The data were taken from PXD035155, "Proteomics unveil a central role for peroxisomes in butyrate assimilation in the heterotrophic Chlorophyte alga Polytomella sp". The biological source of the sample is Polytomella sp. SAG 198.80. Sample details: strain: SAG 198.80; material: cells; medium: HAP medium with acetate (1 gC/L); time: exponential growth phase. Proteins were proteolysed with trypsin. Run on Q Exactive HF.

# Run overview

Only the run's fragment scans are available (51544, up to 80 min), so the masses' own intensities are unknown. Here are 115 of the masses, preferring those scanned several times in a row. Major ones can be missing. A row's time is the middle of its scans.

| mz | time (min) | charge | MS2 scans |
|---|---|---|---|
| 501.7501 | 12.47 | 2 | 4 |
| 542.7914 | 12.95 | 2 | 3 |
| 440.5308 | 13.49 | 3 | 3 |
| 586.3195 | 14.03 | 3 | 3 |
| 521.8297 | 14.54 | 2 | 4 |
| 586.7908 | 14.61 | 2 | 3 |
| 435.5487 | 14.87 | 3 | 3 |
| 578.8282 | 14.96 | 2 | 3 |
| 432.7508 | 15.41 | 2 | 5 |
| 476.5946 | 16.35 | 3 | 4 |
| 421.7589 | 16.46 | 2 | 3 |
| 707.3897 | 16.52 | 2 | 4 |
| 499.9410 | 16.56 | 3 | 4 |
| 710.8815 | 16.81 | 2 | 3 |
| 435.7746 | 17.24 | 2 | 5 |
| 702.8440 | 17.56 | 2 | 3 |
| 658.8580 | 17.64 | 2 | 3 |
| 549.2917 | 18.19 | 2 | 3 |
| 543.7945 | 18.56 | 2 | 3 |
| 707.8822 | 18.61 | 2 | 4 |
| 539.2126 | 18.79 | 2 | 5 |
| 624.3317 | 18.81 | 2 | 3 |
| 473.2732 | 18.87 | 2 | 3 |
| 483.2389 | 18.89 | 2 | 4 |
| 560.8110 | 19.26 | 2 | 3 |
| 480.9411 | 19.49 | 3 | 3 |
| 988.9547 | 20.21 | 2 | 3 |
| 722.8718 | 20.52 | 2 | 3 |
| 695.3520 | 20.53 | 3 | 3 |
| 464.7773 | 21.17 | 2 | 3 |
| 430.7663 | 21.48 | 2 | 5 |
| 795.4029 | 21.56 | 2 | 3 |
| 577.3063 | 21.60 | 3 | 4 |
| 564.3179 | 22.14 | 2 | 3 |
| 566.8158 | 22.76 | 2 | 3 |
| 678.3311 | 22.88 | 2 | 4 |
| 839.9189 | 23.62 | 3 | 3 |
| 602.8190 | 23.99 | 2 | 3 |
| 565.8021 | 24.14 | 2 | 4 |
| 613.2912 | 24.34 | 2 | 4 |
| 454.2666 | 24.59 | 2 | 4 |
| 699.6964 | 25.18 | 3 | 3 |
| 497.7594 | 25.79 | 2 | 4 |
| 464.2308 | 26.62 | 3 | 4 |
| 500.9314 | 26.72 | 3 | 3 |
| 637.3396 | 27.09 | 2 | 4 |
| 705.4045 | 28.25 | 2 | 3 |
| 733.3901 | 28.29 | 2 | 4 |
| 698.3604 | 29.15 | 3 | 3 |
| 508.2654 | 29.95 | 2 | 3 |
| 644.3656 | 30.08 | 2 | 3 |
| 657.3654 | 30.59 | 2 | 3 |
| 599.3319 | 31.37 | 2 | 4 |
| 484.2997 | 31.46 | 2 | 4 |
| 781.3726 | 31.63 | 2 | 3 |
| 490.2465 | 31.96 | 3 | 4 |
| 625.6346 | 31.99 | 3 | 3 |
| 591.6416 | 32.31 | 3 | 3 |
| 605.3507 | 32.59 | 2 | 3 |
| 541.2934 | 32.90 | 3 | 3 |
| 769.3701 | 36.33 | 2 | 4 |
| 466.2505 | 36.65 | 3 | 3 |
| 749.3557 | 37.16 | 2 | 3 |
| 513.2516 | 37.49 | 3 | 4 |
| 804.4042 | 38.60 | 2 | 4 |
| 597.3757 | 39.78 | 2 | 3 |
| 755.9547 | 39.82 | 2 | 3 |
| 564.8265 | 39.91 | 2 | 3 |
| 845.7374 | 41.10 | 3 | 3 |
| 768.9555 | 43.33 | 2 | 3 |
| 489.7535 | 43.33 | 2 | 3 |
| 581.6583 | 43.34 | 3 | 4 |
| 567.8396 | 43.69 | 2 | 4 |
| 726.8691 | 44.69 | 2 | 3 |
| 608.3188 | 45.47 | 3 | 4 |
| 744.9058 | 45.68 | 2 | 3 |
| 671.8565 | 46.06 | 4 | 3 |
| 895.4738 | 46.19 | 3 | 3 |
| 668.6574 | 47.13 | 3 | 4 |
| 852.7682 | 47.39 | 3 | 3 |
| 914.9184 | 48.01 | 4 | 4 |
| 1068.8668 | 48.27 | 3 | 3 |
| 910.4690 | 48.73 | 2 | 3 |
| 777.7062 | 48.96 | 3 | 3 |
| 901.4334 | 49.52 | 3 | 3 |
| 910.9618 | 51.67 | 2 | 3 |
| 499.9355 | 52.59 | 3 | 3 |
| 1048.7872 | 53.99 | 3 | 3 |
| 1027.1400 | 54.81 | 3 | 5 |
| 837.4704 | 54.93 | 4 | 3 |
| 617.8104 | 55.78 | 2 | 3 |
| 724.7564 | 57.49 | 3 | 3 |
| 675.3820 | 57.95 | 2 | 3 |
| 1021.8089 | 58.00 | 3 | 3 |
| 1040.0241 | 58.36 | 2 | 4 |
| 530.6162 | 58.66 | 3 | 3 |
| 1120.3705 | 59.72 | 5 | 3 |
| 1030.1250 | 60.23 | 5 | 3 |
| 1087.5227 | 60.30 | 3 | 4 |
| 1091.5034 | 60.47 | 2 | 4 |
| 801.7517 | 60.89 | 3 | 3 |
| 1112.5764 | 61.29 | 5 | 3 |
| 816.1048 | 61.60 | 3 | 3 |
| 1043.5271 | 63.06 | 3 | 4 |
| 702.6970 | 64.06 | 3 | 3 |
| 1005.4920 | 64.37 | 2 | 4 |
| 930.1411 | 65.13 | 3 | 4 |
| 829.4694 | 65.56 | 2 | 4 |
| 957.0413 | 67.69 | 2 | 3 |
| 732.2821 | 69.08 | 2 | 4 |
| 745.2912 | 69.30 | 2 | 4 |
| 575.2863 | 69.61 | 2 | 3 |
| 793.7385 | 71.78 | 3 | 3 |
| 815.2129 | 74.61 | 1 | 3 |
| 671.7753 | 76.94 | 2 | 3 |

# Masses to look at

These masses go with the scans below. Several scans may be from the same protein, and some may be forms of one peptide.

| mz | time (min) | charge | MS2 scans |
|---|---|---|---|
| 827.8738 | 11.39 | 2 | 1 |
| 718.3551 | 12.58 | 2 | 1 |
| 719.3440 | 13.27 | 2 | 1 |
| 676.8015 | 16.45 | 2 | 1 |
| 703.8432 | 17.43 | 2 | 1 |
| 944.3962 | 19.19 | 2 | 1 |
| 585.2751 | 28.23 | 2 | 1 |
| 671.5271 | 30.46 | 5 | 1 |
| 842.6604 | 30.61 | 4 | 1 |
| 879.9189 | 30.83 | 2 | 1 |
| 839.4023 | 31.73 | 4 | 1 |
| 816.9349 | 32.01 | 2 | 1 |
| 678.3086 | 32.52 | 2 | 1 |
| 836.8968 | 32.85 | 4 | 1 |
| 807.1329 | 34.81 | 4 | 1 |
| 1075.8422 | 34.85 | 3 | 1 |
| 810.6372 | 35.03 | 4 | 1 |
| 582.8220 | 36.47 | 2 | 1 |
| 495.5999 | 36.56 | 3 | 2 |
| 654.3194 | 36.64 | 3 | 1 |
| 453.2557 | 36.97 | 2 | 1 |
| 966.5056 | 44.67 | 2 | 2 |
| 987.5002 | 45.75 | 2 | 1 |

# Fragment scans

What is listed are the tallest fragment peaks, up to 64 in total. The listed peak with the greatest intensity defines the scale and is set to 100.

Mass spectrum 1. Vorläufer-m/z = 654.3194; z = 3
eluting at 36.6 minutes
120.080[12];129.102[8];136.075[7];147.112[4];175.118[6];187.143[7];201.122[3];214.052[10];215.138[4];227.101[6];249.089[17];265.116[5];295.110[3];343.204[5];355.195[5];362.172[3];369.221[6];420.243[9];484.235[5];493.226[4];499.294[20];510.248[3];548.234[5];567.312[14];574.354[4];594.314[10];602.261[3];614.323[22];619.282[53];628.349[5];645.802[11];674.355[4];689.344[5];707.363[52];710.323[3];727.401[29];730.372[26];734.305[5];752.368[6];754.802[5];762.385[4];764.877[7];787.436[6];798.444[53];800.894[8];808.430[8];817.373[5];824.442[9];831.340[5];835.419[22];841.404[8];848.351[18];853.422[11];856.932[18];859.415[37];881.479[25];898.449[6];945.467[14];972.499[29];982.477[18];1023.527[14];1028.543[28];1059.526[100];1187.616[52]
Annotation:
- y1 +R, 175.118
- y5, 619.282
- y6 +D, 734.305
- y7 +N, 848.351
- b4, 510.248
- b6 +LE, 752.368
- b7 +T, 853.422
- b10++ +FLN, 614.323
- y5-NH3, 602.261
- y7-NH3, 831.340
- b7-H2O, 835.419
- b8-H2O, 982.477
- b14-H2O++, 841.404
- imm F, 120.080
Potential peptides:
1. VIHC[+57.0215]LETFLNDPEMSR 90%
Protein: Golgi apparatus protein 1 (PPAR00522_LOCUS16388, A0A7S0YM23, Polytomella parva)

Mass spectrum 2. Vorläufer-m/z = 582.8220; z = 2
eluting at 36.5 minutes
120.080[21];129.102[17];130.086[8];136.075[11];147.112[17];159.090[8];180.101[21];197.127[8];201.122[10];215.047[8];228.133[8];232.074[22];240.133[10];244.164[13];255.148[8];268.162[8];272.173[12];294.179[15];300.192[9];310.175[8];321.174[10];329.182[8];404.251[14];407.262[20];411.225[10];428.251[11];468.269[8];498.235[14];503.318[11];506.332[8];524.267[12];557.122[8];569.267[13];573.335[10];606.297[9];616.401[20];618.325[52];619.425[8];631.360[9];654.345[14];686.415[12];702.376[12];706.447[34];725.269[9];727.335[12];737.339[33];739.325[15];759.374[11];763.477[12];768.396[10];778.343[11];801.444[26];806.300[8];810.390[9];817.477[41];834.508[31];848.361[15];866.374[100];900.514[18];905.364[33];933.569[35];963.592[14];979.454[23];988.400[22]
Annotation:
- y1 +K, 147.112
- y2 +F, 294.179
- y3 +L, 407.262
- y4 +V, 506.332
- y6 +SL, 706.447
- y7 +Q, 834.508
- y8 +V, 933.569
- b2 +AC[+57.0215], 232.074
- y1-H2O, 129.102
- y1-NH3, 130.086
- y7-NH3, 817.477
- internal SLV, 300.192
- internal QSL, 329.182
- internal VQSL, 428.251
- imm F, 120.080
Potential peptides:
1. AC[+57.0215]VQSLVLFK 99%
Protein: Golgi apparatus protein 1 (PPAR00522_LOCUS16388, A0A7S0YM23, Polytomella parva)

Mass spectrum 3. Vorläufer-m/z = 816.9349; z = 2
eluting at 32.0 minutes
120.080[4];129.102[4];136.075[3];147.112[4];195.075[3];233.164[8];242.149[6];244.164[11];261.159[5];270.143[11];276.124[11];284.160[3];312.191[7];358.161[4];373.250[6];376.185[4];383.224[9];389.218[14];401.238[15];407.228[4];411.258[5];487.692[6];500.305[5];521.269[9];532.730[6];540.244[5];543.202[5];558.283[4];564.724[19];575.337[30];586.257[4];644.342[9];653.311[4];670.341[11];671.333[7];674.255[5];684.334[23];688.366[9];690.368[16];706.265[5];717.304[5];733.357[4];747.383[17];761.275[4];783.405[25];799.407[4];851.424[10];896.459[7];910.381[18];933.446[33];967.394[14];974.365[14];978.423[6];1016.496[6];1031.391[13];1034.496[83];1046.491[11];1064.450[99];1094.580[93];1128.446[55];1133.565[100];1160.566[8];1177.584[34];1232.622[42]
Annotation:
- y1 +K, 147.112
- y5, 575.337
- y6 +D, 690.368
- y7 +G, 747.383
- y9 +DA, 933.446
- y10 +T, 1034.496
- y11 +V, 1133.565
- y12 +V, 1232.622
- b4, 401.238
- b5 +V, 500.305
- y1-H2O, 129.102
- y11-H2O++, 558.283
- b3-H2O, 270.143
- b4-H2O, 383.224
Potential peptides:
1. VSTLVVTDAGDSDILK 99%
Protein: Ribosomal protein eL8/eL30/eS12/Gadd45 domain-containing protein (PPAR00522_LOCUS7773, A0A7S0YE62, Polytomella parva)
Likely co-fragmented peptide: IFQM[+15.9949]PTIVYNYPK (2+), giving y2 244.164, b2 261.159, b3 389.218, y3 407.228, y4 521.269, y5 684.334, y6 783.405, y9 1094.580

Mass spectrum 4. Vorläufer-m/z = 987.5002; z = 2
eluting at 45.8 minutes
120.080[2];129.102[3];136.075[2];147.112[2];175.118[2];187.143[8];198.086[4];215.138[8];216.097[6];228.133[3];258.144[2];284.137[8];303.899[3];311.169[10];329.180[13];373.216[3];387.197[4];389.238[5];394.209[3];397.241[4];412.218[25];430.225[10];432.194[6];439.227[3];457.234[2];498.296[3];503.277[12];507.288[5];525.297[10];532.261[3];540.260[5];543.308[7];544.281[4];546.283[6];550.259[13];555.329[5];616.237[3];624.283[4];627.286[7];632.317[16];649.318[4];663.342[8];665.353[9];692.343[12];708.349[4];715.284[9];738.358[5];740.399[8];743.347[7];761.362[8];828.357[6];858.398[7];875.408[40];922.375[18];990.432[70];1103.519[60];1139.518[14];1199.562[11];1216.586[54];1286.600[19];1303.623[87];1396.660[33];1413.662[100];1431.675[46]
Annotation: nothing assigned
Potential peptides: no reliable match

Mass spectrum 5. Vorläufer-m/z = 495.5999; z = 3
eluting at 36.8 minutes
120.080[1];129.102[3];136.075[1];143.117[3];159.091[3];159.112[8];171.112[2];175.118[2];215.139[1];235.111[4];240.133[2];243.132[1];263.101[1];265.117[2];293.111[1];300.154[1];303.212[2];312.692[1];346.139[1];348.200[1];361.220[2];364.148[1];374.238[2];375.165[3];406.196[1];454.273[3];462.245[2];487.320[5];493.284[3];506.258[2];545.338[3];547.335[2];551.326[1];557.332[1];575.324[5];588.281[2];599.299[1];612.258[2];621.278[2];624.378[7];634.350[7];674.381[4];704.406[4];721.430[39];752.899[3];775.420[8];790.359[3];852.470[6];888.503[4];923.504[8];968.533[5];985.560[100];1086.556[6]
Annotation: nothing assigned
Potential peptides: none found

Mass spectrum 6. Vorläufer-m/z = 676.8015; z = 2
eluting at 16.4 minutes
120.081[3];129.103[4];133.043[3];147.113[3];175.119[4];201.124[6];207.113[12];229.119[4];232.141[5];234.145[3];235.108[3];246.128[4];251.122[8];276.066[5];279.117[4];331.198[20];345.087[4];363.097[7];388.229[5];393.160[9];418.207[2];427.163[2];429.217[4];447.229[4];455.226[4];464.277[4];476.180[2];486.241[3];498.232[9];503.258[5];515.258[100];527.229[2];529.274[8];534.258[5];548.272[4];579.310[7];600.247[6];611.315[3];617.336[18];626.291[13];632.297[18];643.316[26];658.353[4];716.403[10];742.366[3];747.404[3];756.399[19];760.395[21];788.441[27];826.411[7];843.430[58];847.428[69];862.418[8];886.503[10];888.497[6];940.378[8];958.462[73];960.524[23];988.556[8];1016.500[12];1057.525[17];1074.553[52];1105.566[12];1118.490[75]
Annotation:
- y1 +R, 175.119
- y2 +G, 232.141
- y4 +GE, 418.207
- y5 +P, 515.258
- y6 +Q, 643.316
- y7 +L, 756.399
- y8 +S, 843.430
- y9 +D, 958.462
- y10 +C[+57.0215], 1118.490
- b2 +SF, 235.108
- y5-NH3, 498.232
- y6-NH3, 626.291
- y8-NH3, 826.411
- a2, 207.113
- internal SL, 201.124
- internal C[+57.0215]D, 276.066
- internal C[+57.0215]DS-H2O, 345.087
- internal C[+57.0215]DS, 363.097
- internal C[+57.0215]DSL, 476.180
- imm F, 120.081
- imm C(cam), 133.043
Potential peptides:
1. SFC[+57.0215]DSLQPGEGR 99%
Protein: Golgi apparatus protein 1 (PPAR00522_LOCUS16388, A0A7S0YM23, Polytomella parva)

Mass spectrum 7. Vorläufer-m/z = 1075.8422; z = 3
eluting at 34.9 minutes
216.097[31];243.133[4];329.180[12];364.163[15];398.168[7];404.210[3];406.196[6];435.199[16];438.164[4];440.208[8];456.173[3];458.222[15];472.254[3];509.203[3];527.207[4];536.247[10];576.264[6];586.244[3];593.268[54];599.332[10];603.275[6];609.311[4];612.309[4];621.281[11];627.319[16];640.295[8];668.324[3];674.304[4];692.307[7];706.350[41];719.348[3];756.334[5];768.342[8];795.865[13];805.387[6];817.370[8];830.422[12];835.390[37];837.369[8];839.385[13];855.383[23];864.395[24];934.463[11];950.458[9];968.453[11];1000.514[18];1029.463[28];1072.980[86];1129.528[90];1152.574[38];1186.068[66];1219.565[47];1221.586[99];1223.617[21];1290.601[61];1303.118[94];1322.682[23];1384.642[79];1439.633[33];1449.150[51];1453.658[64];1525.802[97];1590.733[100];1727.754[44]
Annotation:
- y3 +C[+57.0215]GK, 364.163
- y4 +A, 435.199
- y5 +T, 536.247
- y6 +G, 593.268
- y7 +L, 706.350
- y8 +E, 835.390
- y9 +V, 934.463
- y12 +GNN, 1219.565
- y13 +A, 1290.601
- y14 +Y, 1453.658
- y15 +H, 1590.733
- y15++, 795.865
- y16++ +H, 864.395
- y20++, 1029.463
- y21++ +S, 1072.980
- y22++ +L, 1129.528
- y23++ +L, 1186.068
- y24++ +A, 1221.586
- y25++ +Y, 1303.118
- y26++ +Y, 1384.642
- b2 +SQ, 216.097
- b3 +I, 329.180
- b4 +E, 458.222
- b5 +Y, 621.281
- b7 +YA, 855.383
- b4-H2O, 440.208
- b5-H2O, 603.275
- b7-H2O, 837.369
- b8-H2O, 950.458
- internal IE, 243.133
- internal YYA, 398.168
- internal IEY, 406.196
- internal EYY-H2O, 438.164
- internal EYY, 456.173
- internal EYYA, 527.207
Potential peptides:
1. SQIEYYALLSGSSVHHYAGNNVELGTAC[+57.0215]GK 99%
Protein: Ribosomal protein eL8/eL30/eS12/Gadd45 domain-containing protein (PPAR00522_LOCUS7773, A0A7S0YE62, Polytomella parva)

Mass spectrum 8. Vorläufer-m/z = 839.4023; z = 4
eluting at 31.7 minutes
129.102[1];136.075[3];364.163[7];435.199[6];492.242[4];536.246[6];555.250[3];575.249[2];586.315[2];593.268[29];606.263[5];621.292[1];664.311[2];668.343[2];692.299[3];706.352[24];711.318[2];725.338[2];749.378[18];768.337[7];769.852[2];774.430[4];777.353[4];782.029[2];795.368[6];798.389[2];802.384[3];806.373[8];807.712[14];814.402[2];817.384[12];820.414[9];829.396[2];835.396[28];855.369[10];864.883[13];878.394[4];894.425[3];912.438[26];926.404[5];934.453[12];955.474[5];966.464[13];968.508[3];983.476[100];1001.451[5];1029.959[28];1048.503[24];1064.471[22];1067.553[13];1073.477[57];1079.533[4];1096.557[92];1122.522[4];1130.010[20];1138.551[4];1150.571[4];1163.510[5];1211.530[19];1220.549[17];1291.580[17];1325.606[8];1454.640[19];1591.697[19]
Relative to scan 7, the neutral mass is about 129.08 Da heavier. Shared peaks include scan 7's y3, y4, y5, y6, y7, y8 and y9.
Annotation:
- y3 +C[+57.0215]GK, 364.163
- y4 +A, 435.199
- y5 +T, 536.246
- y6 +G, 593.268
- y7 +L, 706.352
- y8 +E, 835.396
- y9 +V, 934.453
- y10 +N, 1048.503
- y12 +GN[+0.9840], 1220.549
- y13 +A, 1291.580
- y14 +Y, 1454.640
- y15 +H, 1591.697
- y16++ +H, 864.883
- y19++ +SSV, 1001.451
- y20++ +G, 1029.959
- y21++ +S, 1073.477
- y22++ +L, 1130.010
- b5, 586.315
- b6 +Y, 749.378
- b7 +Y, 912.438
- b8 +A, 983.476
- b8++, 492.242
- b9 +L, 1096.557
- b22+++, 807.712
- y1-H2O, 129.102
- y6-H2O, 575.249
- y8-H2O, 817.384
- y21-H2O++, 1064.471
- b7-H2O, 894.425
- b9-NH3, 1079.533
- b12-H2O++, 668.343
- imm Y, 136.075
Potential peptides:
1. KSQIEYYALLSGSSVHHYAGN[+0.9840]NVELGTAC[+57.0215]GK 90%
2. KSQIEYYALLSGSSVHHYAGNN[+0.9840]VELGTAC[+57.0215]GK 10%
Protein: Ribosomal protein eL8/eL30/eS12/Gadd45 domain-containing protein (PPAR00522_LOCUS7773, A0A7S0YE62, Polytomella parva)

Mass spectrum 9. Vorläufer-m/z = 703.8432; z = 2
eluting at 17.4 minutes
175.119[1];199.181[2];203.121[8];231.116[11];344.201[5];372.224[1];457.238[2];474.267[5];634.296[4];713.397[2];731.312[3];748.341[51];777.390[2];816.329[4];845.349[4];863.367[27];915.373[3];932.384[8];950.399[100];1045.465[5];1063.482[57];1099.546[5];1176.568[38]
Annotation:
- y1 +R, 175.119
- y4 +PTT, 474.267
- y5 +C[+57.0215], 634.296
- y6 +N, 748.341
- y7 +N[+0.9840], 863.367
- y8 +S, 950.399
- y9 +I, 1063.482
- y10 +I, 1176.568
- b2 +MV, 231.116
- b3 +I, 344.201
- y4-NH3, 457.238
- y6-NH3, 731.312
- y7-H2O, 845.349
- y8-H2O, 932.384
- y9-H2O, 1045.465
- a2, 203.121
Potential peptides:
1. MVIISN[+0.9840]NC[+57.0215]PTTR 99%
Protein: Ribosomal protein eL8/eL30/eS12/Gadd45 domain-containing protein (PPAR00522_LOCUS7773, A0A7S0YE62, Polytomella parva)

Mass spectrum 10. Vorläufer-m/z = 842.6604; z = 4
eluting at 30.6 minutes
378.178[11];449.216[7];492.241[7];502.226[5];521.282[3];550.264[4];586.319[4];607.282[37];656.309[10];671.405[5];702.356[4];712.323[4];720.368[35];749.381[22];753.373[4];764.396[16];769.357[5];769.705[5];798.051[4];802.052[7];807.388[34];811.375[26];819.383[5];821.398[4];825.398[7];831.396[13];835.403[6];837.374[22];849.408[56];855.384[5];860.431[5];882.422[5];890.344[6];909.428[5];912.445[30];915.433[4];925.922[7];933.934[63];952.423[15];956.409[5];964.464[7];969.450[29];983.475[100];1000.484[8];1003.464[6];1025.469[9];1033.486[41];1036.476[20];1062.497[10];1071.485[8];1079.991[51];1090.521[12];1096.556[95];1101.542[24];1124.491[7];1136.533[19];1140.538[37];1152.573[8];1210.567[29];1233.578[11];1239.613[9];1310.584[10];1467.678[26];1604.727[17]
Compared with scan 8, this peptide measures about 13.03 Da heavier. Recurring here: scan 8's b5, b6, b7, b8, b8++ and b9. Shifted by that mass, divided by the ion's charge: that scan's y12 to 1233.578, y14 to 1467.678, y15 to 1604.727, y20++ to 1036.476, y21++ to 1079.991.
Annotation:
- y3 +C[+71.0371]GK, 378.178
- y4 +A, 449.216
- y5 +T, 550.264
- y6 +G, 607.282
- y7 +L, 720.368
- y8 +E, 849.408
- y12, 1233.578
- y14 +YA, 1467.678
- y15 +H, 1604.727
- y18++ +SVH, 964.464
- y20++ +GS, 1036.476
- y21++ +S, 1079.991
- y22++ +L, 1136.533
- b5, 586.319
- b6 +Y, 749.381
- b7 +Y, 912.445
- b8 +A, 983.475
- b8++, 492.241
- b9 +L, 1096.556
- b22++, 1210.567
- b22+++, 807.388
- y7-H2O, 702.356
- y8-H2O, 831.396
- y21-NH3++, 1071.485
Potential peptides:
1. KSQIEYYALLSGSSVHHYAGNNVELGTAC[+71.0371]GK 70%
Protein: Ribosomal protein eL8/eL30/eS12/Gadd45 domain-containing protein (PPAR00522_LOCUS7773, A0A7S0YE62, Polytomella parva), if the peptide is right

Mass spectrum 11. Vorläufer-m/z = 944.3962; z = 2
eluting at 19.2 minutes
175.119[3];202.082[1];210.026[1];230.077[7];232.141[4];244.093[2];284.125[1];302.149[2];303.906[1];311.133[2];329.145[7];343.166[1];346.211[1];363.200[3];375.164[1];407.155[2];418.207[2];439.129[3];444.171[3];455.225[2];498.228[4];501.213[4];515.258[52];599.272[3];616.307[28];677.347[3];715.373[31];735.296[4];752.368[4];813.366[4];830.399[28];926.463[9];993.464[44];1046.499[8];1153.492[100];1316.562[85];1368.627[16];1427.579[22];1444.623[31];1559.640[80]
Annotation:
- y1 +R, 175.119
- y2 +G, 232.141
- y4 +GE, 418.207
- y5 +P, 515.258
- y6 +T, 616.307
- y7 +V, 715.373
- y8 +D, 830.399
- y9 +Y, 993.464
- y10 +C[+57.0215], 1153.492
- y11 +Y, 1316.562
- y12 +Q, 1444.623
- y13 +D, 1559.640
- b2 +ND, 230.077
- b3 +V, 329.145
- b4 +D, 444.171
- b6 +QY, 735.296
- y5-NH3, 498.228
- y6-NH3, 599.272
- y8-NH3, 813.366
- y12-NH3, 1427.579
- b3-H2O, 311.133
- a2, 202.082
- internal DQ, 244.093
- internal PGE, 284.125
- internal DQY, 407.155
- internal C[+57.0215]YD, 439.129
Potential peptides:
1. NDVDQYC[+57.0215]YDVTPGEGR 99%
Protein: Golgi apparatus protein 1 (PPAR00522_LOCUS16388, A0A7S0YM23, Polytomella parva)

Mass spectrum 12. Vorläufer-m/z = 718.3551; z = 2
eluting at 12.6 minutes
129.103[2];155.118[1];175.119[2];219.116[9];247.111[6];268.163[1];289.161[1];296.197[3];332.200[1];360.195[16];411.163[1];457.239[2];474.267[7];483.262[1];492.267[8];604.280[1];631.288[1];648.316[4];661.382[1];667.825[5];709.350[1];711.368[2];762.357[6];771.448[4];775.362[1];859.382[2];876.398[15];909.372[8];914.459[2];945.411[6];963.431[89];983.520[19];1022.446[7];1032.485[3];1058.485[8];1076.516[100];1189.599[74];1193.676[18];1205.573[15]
Annotation:
- y1 +R, 175.119
- y4 +PTT, 474.267
- y5 +C[+71.0371], 648.316
- y6 +N, 762.357
- y7 +N, 876.398
- y8 +S, 963.431
- y9 +I, 1076.516
- y10 +I, 1189.599
- b2 +M[+15.9949]V, 247.111
- b3 +I, 360.195
- y4-NH3, 457.239
- y5-NH3, 631.288
- b3-CH4SO, 296.197
- b8-NH3, 945.411
- a2, 219.116
- a3, 332.200
- p-H2O++, 709.350
Potential peptides:
1. M[+15.9949]VIISNNC[+71.0371]PTTR 90%
Protein: Ribosomal protein eL8/eL30/eS12/Gadd45 domain-containing protein (PPAR00522_LOCUS7773, A0A7S0YE62, Polytomella parva)

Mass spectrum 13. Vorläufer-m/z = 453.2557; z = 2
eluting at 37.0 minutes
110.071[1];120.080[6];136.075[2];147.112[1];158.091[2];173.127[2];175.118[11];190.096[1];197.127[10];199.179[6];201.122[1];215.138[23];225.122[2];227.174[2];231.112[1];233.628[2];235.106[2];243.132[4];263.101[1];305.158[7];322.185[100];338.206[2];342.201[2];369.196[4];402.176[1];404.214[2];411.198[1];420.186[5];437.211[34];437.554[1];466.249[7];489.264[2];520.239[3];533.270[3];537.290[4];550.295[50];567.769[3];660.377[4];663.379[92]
Annotation:
- y1 +R, 175.118
- y2 +F, 322.185
- y3 +D, 437.211
- y4 +L, 550.295
- y5 +L, 663.379
- b2 +EI, 243.132
- y1-NH3, 158.091
- y2-NH3, 305.158
- y3-NH3, 420.186
- y4-NH3, 533.270
- b2-H2O, 225.122
- b3-H2O, 338.206
- a2, 215.138
- internal IL-CO, 199.179
- internal IL, 227.174
- internal DF-CO, 235.106
- internal DF, 263.101
- internal LLD, 342.201
- internal LLDF, 489.264
- imm F, 120.080
Potential peptides:
1. EILLDFR 99%
Protein: Golgi apparatus protein 1 (PPAR00522_LOCUS16388, A0A7S0YM23, Polytomella parva)

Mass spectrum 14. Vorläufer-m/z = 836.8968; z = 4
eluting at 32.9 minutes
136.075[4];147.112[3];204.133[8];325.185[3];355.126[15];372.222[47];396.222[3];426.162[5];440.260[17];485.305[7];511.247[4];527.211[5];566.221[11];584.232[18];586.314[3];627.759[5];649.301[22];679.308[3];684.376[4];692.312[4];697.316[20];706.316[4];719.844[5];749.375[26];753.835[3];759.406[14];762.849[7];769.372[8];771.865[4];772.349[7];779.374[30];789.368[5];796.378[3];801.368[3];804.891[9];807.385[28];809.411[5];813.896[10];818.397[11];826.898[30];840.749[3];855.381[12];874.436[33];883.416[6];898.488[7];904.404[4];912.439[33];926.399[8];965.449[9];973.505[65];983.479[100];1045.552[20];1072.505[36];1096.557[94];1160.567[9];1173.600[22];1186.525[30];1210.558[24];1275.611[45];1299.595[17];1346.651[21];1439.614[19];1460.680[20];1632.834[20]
Against scan 8, the neutral mass is about 10.02 Da lighter. The peaks in common include scan 8's b5, b6, b7, b8 and b9.
Annotation:
- y1 +K, 147.112
- y2 +G, 204.133
- y3 +C[+47.9847], 355.126
- y4 +A, 426.162
- y5 +T, 527.211
- y6 +G, 584.232
- y7 +L, 697.316
- b5, 586.314
- b6 +Y, 749.375
- b7 +Y, 912.439
- b8 +A, 983.479
- b9 +L, 1096.557
- b21+++, 769.372
- b22++ +N, 1210.558
- b22+++, 807.385
- b24+++ +VE, 883.416
- y6-H2O, 566.221
- y7-H2O, 679.308
- imm Y, 136.075
Potential peptides:
1. KSQIEYYALLSGSSVHHYAGNNVELGTAC[+47.9847]GK 85%
Protein: Ribosomal protein eL8/eL30/eS12/Gadd45 domain-containing protein (PPAR00522_LOCUS7773, A0A7S0YE62, Polytomella parva)

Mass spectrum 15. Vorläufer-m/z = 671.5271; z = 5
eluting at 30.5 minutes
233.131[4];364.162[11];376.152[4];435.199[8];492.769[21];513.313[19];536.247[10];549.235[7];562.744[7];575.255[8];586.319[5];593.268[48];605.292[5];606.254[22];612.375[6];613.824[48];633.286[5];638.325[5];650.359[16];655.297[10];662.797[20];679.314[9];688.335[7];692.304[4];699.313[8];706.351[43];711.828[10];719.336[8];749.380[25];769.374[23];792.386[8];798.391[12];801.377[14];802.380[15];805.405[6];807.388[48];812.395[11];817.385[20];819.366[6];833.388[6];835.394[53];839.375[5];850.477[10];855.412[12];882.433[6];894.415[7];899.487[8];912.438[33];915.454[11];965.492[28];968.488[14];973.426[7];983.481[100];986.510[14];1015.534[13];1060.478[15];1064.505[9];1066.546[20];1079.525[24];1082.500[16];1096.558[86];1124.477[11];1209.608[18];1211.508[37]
Compared with scan 8, the neutral mass is about 0.98 Da lighter. Shared peaks include scan 8's b8, b9, y3, y4, y5, y6, y7 and y8. Moved by the same mass, divided by the ion's charge: scan 8's b22+++ to 807.388.
Annotation:
- y3 +C[+57.0215]GK, 364.162
- y4 +A, 435.199
- y5 +T, 536.247
- y6 +G, 593.268
- y7 +L, 706.351
- y8 +E, 835.394
- b5, 586.319
- b6 +Y, 749.380
- b7 +Y, 912.438
- b8 +A, 983.481
- b9 +L, 1096.558
- b21+++, 769.374
- b22+++ +N, 807.388
- y6-H2O, 575.255
- y7-H2O, 688.335
- y8-H2O, 817.385
- b15-NH3++, 805.405
Potential peptides:
1. KSQIEYYALLSGSSVHHYAGNNVELGTAC[+57.0215]GK 90%
Protein: Ribosomal protein eL8/eL30/eS12/Gadd45 domain-containing protein (PPAR00522_LOCUS7773, A0A7S0YE62, Polytomella parva)

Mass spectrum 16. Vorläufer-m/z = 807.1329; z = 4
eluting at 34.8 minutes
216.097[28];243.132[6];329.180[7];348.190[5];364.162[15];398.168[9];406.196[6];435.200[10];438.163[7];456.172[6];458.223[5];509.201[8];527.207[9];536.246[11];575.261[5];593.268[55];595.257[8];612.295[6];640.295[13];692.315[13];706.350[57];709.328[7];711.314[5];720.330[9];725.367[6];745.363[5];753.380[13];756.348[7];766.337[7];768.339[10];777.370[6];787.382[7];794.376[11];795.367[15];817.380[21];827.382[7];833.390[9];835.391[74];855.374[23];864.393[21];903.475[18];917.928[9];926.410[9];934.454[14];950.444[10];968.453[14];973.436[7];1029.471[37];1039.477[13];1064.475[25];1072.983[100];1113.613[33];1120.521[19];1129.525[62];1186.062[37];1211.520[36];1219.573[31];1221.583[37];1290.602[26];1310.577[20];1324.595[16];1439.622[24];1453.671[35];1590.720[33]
The same neutral mass as scan 7, in a different charge state and at about the same time. Recurring here: scan 7's y14, y15, y16++, y20++, y21++, y22++, y23++ and y24++.
Annotation:
- y3 +C[+57.0215]GK, 364.162
- y4 +A, 435.200
- y5 +T, 536.246
- y6 +G, 593.268
- y7 +L, 706.350
- y8 +E, 835.391
- y9 +V, 934.454
- y12 +GNN, 1219.573
- y13 +A, 1290.602
- y14 +Y, 1453.671
- y15 +H, 1590.720
- y16++ +H, 864.393
- y20++, 1029.471
- y21++ +S, 1072.983
- y22++ +L, 1129.525
- y23++ +L, 1186.062
- y24++ +A, 1221.583
- b2 +SQ, 216.097
- b3 +I, 329.180
- b4 +E, 458.223
- b7 +YYA, 855.374
- b17++, 968.453
- y6-H2O, 575.261
- y8-H2O, 817.380
- y21-NH3++, 1064.475
- y22-H2O++, 1120.521
- b6-H2O, 766.337
- a7, 827.382
- internal IE, 243.132
- internal YAL, 348.190
- internal YYA, 398.168
- internal IEY, 406.196
- internal EYY-H2O, 438.163
- internal EYY, 456.172
- internal EYYA, 527.207
Potential peptides:
1. SQIEYYALLSGSSVHHYAGNNVELGTAC[+57.0215]GK 99%
Protein: Ribosomal protein eL8/eL30/eS12/Gadd45 domain-containing protein (PPAR00522_LOCUS7773, A0A7S0YE62, Polytomella parva)

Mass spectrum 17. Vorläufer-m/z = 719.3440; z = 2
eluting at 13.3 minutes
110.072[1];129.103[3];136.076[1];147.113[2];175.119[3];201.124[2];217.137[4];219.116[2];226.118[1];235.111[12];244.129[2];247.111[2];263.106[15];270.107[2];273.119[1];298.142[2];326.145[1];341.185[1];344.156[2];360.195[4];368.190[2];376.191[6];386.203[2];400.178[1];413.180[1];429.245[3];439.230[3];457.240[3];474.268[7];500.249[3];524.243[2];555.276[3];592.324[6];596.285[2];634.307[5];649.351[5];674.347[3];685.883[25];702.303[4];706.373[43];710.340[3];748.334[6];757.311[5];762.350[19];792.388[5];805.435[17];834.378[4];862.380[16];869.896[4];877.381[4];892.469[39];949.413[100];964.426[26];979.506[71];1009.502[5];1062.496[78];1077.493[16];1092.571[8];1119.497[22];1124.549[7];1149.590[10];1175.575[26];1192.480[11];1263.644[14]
Compared with scan 9, this peptide measures about 31.00 Da heavier. Shared peaks include that scan's y1, y4, y5 and y6.
Annotation:
- y1 +R, 175.119
- y4 +PTT, 474.268
- y5 +C[+57.0215], 634.307
- y6 +N, 748.334
- y7 +N, 862.380
- y8 +S, 949.413
- y9 +I, 1062.496
- y10 +I, 1175.575
- b2 +M[+31.9898]V, 263.106
- b3 +I, 376.191
- b8, 964.426
- y4-NH3, 457.240
- a2, 235.111
- p-H2O++, 710.340
- internal IS, 201.124
Potential peptides:
1. M[+31.9898]VIISNNC[+57.0215]PTTR 80%
Protein: Ribosomal protein eL8/eL30/eS12/Gadd45 domain-containing protein (PPAR00522_LOCUS7773, A0A7S0YE62, Polytomella parva), if the peptide is right

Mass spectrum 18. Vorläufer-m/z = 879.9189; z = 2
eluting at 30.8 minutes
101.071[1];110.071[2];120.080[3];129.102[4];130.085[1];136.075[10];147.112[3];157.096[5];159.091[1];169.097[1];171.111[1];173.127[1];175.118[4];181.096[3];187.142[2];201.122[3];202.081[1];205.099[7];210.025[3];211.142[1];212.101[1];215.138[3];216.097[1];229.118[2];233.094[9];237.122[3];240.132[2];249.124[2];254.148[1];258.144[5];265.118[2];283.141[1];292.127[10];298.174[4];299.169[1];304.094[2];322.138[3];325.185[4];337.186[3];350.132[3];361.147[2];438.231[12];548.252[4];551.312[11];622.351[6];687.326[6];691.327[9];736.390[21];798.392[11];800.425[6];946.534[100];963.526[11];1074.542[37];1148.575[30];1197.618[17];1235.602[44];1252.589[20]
Annotation:
- y1 +K, 147.112
- y3 +YQ, 438.231
- y4 +L, 551.312
- y5 +A, 622.351
- y6 +N, 736.390
- y8 +PI, 946.534
- y10 +SD, 1148.575
- y11 +S, 1235.602
- b2 +TM, 233.094
- y1-H2O, 129.102
- y1-NH3, 130.085
- y2-NH3, 258.144
- a2, 205.099
- internal PI, 211.142
- internal QS, 216.097
- internal YQ, 292.127
- internal INA, 299.169
- internal PIN, 325.185
- imm Q, 101.071
- imm Y, 136.075
Potential peptides:
1. TMYQSSDPINALYQK 99%
Protein: Golgi apparatus protein 1 (PPAR00522_LOCUS16388, A0A7S0YM23, Polytomella parva)

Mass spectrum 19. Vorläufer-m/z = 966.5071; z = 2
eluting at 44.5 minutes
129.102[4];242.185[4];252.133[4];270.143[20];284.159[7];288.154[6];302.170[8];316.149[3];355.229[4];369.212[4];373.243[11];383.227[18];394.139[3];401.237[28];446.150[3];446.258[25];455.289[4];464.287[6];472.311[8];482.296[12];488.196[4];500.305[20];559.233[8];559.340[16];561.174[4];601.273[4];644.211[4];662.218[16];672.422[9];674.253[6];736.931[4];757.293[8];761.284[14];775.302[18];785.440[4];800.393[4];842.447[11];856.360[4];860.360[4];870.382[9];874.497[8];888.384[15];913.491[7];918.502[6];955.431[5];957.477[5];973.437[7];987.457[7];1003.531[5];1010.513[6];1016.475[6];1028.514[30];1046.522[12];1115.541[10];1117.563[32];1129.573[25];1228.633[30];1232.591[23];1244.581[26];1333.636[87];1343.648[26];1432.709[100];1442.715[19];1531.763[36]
Compared with scan 3, the neutral mass is about 299.14 Da heavier. Recurring here: that scan's b4 and b5. Shifted by that mass: scan 3's y1 to 446.258 (y4 here), y7 to 1046.522 (y10 here), y9 to 1232.591 (y12 here), y10 to 1333.636 (y13 here), y11 to 1432.709 (y14 here).
Annotation:
- y4, 446.258
- y5 +L, 559.340
- y6 +I, 672.422
- y10, 1046.522
- y11 +A, 1117.563
- y12 +D, 1232.591
- y13 +T, 1333.636
- y14 +V, 1432.709
- y15 +V, 1531.763
- b3 +VST, 288.154
- b4 +L, 401.237
- b5 +V, 500.305
- y10-H2O, 1028.514
- b3-H2O, 270.143
- b4-H2O, 383.227
- b5-H2O, 482.296
- a4, 373.243
- a5, 472.311
- internal LK, 242.185
- internal STL-H2O, 284.159
- internal STL, 302.170
- internal VTD, 316.149
Potential peptides:
1. VSTLVVTDAGDSDILKLDA 99%
Protein: Ribosomal protein eL8/eL30/eS12/Gadd45 domain-containing protein (PPAR00522_LOCUS7773, A0A7S0YE62, Polytomella parva)

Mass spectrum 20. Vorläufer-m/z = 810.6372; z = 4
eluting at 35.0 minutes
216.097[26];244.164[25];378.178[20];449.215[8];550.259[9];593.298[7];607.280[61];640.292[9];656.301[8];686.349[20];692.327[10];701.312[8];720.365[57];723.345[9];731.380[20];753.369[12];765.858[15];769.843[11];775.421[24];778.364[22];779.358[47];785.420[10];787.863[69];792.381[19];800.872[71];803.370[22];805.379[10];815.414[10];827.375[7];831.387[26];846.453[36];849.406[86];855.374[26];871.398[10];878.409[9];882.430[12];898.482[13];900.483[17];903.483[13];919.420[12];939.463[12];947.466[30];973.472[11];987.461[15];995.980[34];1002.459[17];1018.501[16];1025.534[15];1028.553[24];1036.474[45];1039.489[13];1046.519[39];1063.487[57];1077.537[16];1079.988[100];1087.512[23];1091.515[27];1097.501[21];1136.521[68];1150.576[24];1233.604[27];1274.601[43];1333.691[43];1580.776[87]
Annotation:
- y3 +C[+71.0371]GK, 378.178
- y4 +A, 449.215
- y5 +T, 550.259
- y6 +G, 607.280
- y7 +L, 720.365
- y8 +E, 849.406
- y16++, 871.398
- y20++, 1036.474
- y21++ +S, 1079.988
- y22++ +L, 1136.521
- b2 +SQ, 216.097
- b7, 855.374
- b24+++, 878.409
- y8-H2O, 831.387
- b10-H2O, 1150.576
Potential peptides:
1. SQIEYYALLSGSSVHHYAGNNVELGTAC[+71.0371]GK 40%
Protein: Ribosomal protein eL8/eL30/eS12/Gadd45 domain-containing protein (PPAR00522_LOCUS7773, A0A7S0YE62, Polytomella parva), if the peptide is right

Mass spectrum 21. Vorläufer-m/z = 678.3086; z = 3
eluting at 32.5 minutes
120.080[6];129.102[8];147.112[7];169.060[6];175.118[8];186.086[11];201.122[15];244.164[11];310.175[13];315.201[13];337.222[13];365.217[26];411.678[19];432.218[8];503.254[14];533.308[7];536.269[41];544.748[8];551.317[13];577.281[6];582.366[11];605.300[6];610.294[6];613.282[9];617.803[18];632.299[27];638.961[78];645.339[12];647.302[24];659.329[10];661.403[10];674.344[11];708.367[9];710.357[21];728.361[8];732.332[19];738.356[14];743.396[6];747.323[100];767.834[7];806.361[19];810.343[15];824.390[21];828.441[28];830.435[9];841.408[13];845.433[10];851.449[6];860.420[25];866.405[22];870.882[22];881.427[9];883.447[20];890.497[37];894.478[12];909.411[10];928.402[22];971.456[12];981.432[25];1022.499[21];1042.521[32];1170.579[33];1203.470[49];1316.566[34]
Annotation:
- y1 +R, 175.118
- y6++, 411.678
- y15+++, 638.961
- b6, 810.343
- b7 +V, 909.411
- b8 +L, 1022.499
- b13++, 806.361
- b14++ +E, 870.882
- b15++ +D, 928.402
- imm F, 120.080
Potential peptides:
1. DFRFDEVLADSC[+57.0215]REDR selected as M+3 80%
Protein: Golgi apparatus protein 1 (PPAR00522_LOCUS16388, A0A7S0YM23, Polytomella parva), if the peptide is right

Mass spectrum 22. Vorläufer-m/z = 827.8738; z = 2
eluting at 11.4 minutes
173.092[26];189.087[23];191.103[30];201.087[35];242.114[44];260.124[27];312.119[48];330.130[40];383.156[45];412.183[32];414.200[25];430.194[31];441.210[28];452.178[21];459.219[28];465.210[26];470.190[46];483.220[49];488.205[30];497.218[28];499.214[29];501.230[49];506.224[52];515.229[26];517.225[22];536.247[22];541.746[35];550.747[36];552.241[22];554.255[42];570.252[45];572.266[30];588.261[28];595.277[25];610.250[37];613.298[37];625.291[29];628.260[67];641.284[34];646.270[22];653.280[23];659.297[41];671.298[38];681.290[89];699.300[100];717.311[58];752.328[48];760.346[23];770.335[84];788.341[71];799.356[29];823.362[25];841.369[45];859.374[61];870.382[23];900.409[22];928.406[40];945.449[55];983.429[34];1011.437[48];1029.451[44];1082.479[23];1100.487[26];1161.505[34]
Annotation:
- y2 +TA, 191.103
- b2 +EA, 201.087
- b3 +E, 330.130
- b5 +AS, 488.205
- b7 +GT, 646.270
- b8 +A, 717.311
- b9 +A, 788.341
- b10 +A, 859.374
- y3-H2O, 260.124
- b3-H2O, 312.119
- b4-H2O, 383.156
- b5-H2O, 470.190
- b7-H2O, 628.260
- b8-H2O, 699.300
- b9-H2O, 770.335
- b10-H2O, 841.369
- b11-H2O, 928.406
- b12-H2O, 1029.451
- b13-H2O, 1100.487
- a2, 173.092
- a9, 760.346
Potential peptides:
1. EAEASGTAAASTASTASTA 90%
Protein: Mitochondrial pyruvate carrier (PPAR00522_LOCUS7145, A0A7S0UT15, Polytomella parva)

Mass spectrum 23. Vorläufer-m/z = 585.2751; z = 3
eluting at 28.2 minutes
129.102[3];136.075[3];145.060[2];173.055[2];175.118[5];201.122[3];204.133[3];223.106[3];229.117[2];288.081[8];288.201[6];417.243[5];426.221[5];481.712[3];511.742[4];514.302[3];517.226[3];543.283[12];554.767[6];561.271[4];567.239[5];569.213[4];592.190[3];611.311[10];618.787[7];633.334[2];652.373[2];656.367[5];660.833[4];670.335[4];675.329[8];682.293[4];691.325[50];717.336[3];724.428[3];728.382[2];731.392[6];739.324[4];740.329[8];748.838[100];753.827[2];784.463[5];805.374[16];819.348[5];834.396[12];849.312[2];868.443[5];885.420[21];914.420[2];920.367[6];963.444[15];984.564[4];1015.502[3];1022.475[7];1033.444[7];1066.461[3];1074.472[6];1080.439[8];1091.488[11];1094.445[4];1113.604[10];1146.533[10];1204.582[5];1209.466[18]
Annotation:
- y1 +R, 175.118
- y2 +L, 288.201
- y3 +E, 417.243
- y6++ +YRD, 426.221
- y8++ +QE, 554.767
- y9++ +L, 611.311
- y10++ +C[+57.0215], 691.325
- y11++ +D, 748.838
- y12++ +I, 805.374
- b2 +SG, 145.060
- y7-NH3, 963.444
- y9-NH3, 1204.582
- y11-NH3++, 740.329
- internal ID-CO, 201.122
- internal ID, 229.117
- imm Y, 136.075
Potential peptides:
1. SGIDC[+57.0215]LQEYRDELR 99%
Protein: Golgi apparatus protein 1 (PPAR00522_LOCUS16388, A0A7S0YM23, Polytomella parva)
Likely co-fragmented peptide: DGDLLDVHHDMNALGK (3+), giving b2 173.055, y2 204.133, b3 288.081, y6 633.334, y8 885.420, y9 1022.475

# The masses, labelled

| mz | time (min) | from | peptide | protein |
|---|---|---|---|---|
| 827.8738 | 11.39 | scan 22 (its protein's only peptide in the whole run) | EAEASGTAAASTASTASTA | Mitochondrial pyruvate carrier (A0A7S0UT15) (rests on one peptide) |
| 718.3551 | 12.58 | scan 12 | M[+15.9949]VIISNNC[+71.0371]PTTR | Ribosomal protein eL8/eL30/eS12/Gadd45 domain-containing protein (A0A7S0YE62) |
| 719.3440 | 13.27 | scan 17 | M[+31.9898]VIISNNC[+57.0215]PTTR (uncertain) | Ribosomal protein eL8/eL30/eS12/Gadd45 domain-containing protein (A0A7S0YE62), if the peptide is right |
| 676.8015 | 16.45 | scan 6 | SFC[+57.0215]DSLQPGEGR | Golgi apparatus protein 1 (A0A7S0YM23) |
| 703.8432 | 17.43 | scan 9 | MVIISN[+0.9840]NC[+57.0215]PTTR | Ribosomal protein eL8/eL30/eS12/Gadd45 domain-containing protein (A0A7S0YE62) |
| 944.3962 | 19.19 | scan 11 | NDVDQYC[+57.0215]YDVTPGEGR | Golgi apparatus protein 1 (A0A7S0YM23) |
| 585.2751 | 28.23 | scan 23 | SGIDC[+57.0215]LQEYRDELR | Golgi apparatus protein 1 (A0A7S0YM23) |
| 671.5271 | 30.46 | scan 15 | KSQIEYYALLSGSSVHHYAGNNVELGTAC[+57.0215]GK | Ribosomal protein eL8/eL30/eS12/Gadd45 domain-containing protein (A0A7S0YE62) |
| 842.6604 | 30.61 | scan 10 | KSQIEYYALLSGSSVHHYAGNNVELGTAC[+71.0371]GK (uncertain) | Ribosomal protein eL8/eL30/eS12/Gadd45 domain-containing protein (A0A7S0YE62), if the peptide is right |
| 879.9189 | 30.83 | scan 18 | TMYQSSDPINALYQK | Golgi apparatus protein 1 (A0A7S0YM23) |
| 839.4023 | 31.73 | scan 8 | KSQIEYYALLSGSSVHHYAGN[+0.9840]NVELGTAC[+57.0215]GK (site uncertain) | Ribosomal protein eL8/eL30/eS12/Gadd45 domain-containing protein (A0A7S0YE62) |
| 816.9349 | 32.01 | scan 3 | VSTLVVTDAGDSDILK | Ribosomal protein eL8/eL30/eS12/Gadd45 domain-containing protein (A0A7S0YE62) |
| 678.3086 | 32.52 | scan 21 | DFRFDEVLADSC[+57.0215]REDR selected as M+3 (uncertain) | Golgi apparatus protein 1 (A0A7S0YM23), if the peptide is right |
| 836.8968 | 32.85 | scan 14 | KSQIEYYALLSGSSVHHYAGNNVELGTAC[+47.9847]GK | Ribosomal protein eL8/eL30/eS12/Gadd45 domain-containing protein (A0A7S0YE62) |
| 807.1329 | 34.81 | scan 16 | SQIEYYALLSGSSVHHYAGNNVELGTAC[+57.0215]GK | Ribosomal protein eL8/eL30/eS12/Gadd45 domain-containing protein (A0A7S0YE62) |
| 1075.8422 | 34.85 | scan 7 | SQIEYYALLSGSSVHHYAGNNVELGTAC[+57.0215]GK | Ribosomal protein eL8/eL30/eS12/Gadd45 domain-containing protein (A0A7S0YE62) |
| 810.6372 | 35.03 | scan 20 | SQIEYYALLSGSSVHHYAGNNVELGTAC[+71.0371]GK (only a guess) | Ribosomal protein eL8/eL30/eS12/Gadd45 domain-containing protein (A0A7S0YE62), if the peptide is right |
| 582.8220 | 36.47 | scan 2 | AC[+57.0215]VQSLVLFK | Golgi apparatus protein 1 (A0A7S0YM23) |
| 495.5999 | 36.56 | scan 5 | unknown | - |
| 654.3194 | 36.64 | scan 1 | VIHC[+57.0215]LETFLNDPEMSR | Golgi apparatus protein 1 (A0A7S0YM23) |
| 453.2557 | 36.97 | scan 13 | EILLDFR | Golgi apparatus protein 1 (A0A7S0YM23) |
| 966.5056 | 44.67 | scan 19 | VSTLVVTDAGDSDILKLDA | Ribosomal protein eL8/eL30/eS12/Gadd45 domain-containing protein (A0A7S0YE62) |
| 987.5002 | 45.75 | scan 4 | unknown | - |

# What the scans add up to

- Scans 1, 2, 6, 11, 13, 18 and 23: 7 peptides of Golgi apparatus protein 1 (PPAR00522_LOCUS16388, A0A7S0YM23, Polytomella parva). These scans cover residues 56-67, 92-101, 162-168, 318-331, 436-451, 545-560 and 819-833 of its 908 residues. Scan 21 may belong here too.
- Scans 3, 7, 8, 9, 12, 14, 15, 16 and 19: 5 peptides of Ribosomal protein eL8/eL30/eS12/Gadd45 domain-containing protein (PPAR00522_LOCUS7773, A0A7S0YE62, Polytomella parva). These scans cover residues 45-87 and 91-109 of its 109 residues. Scans 10, 17 and 20 may belong here too.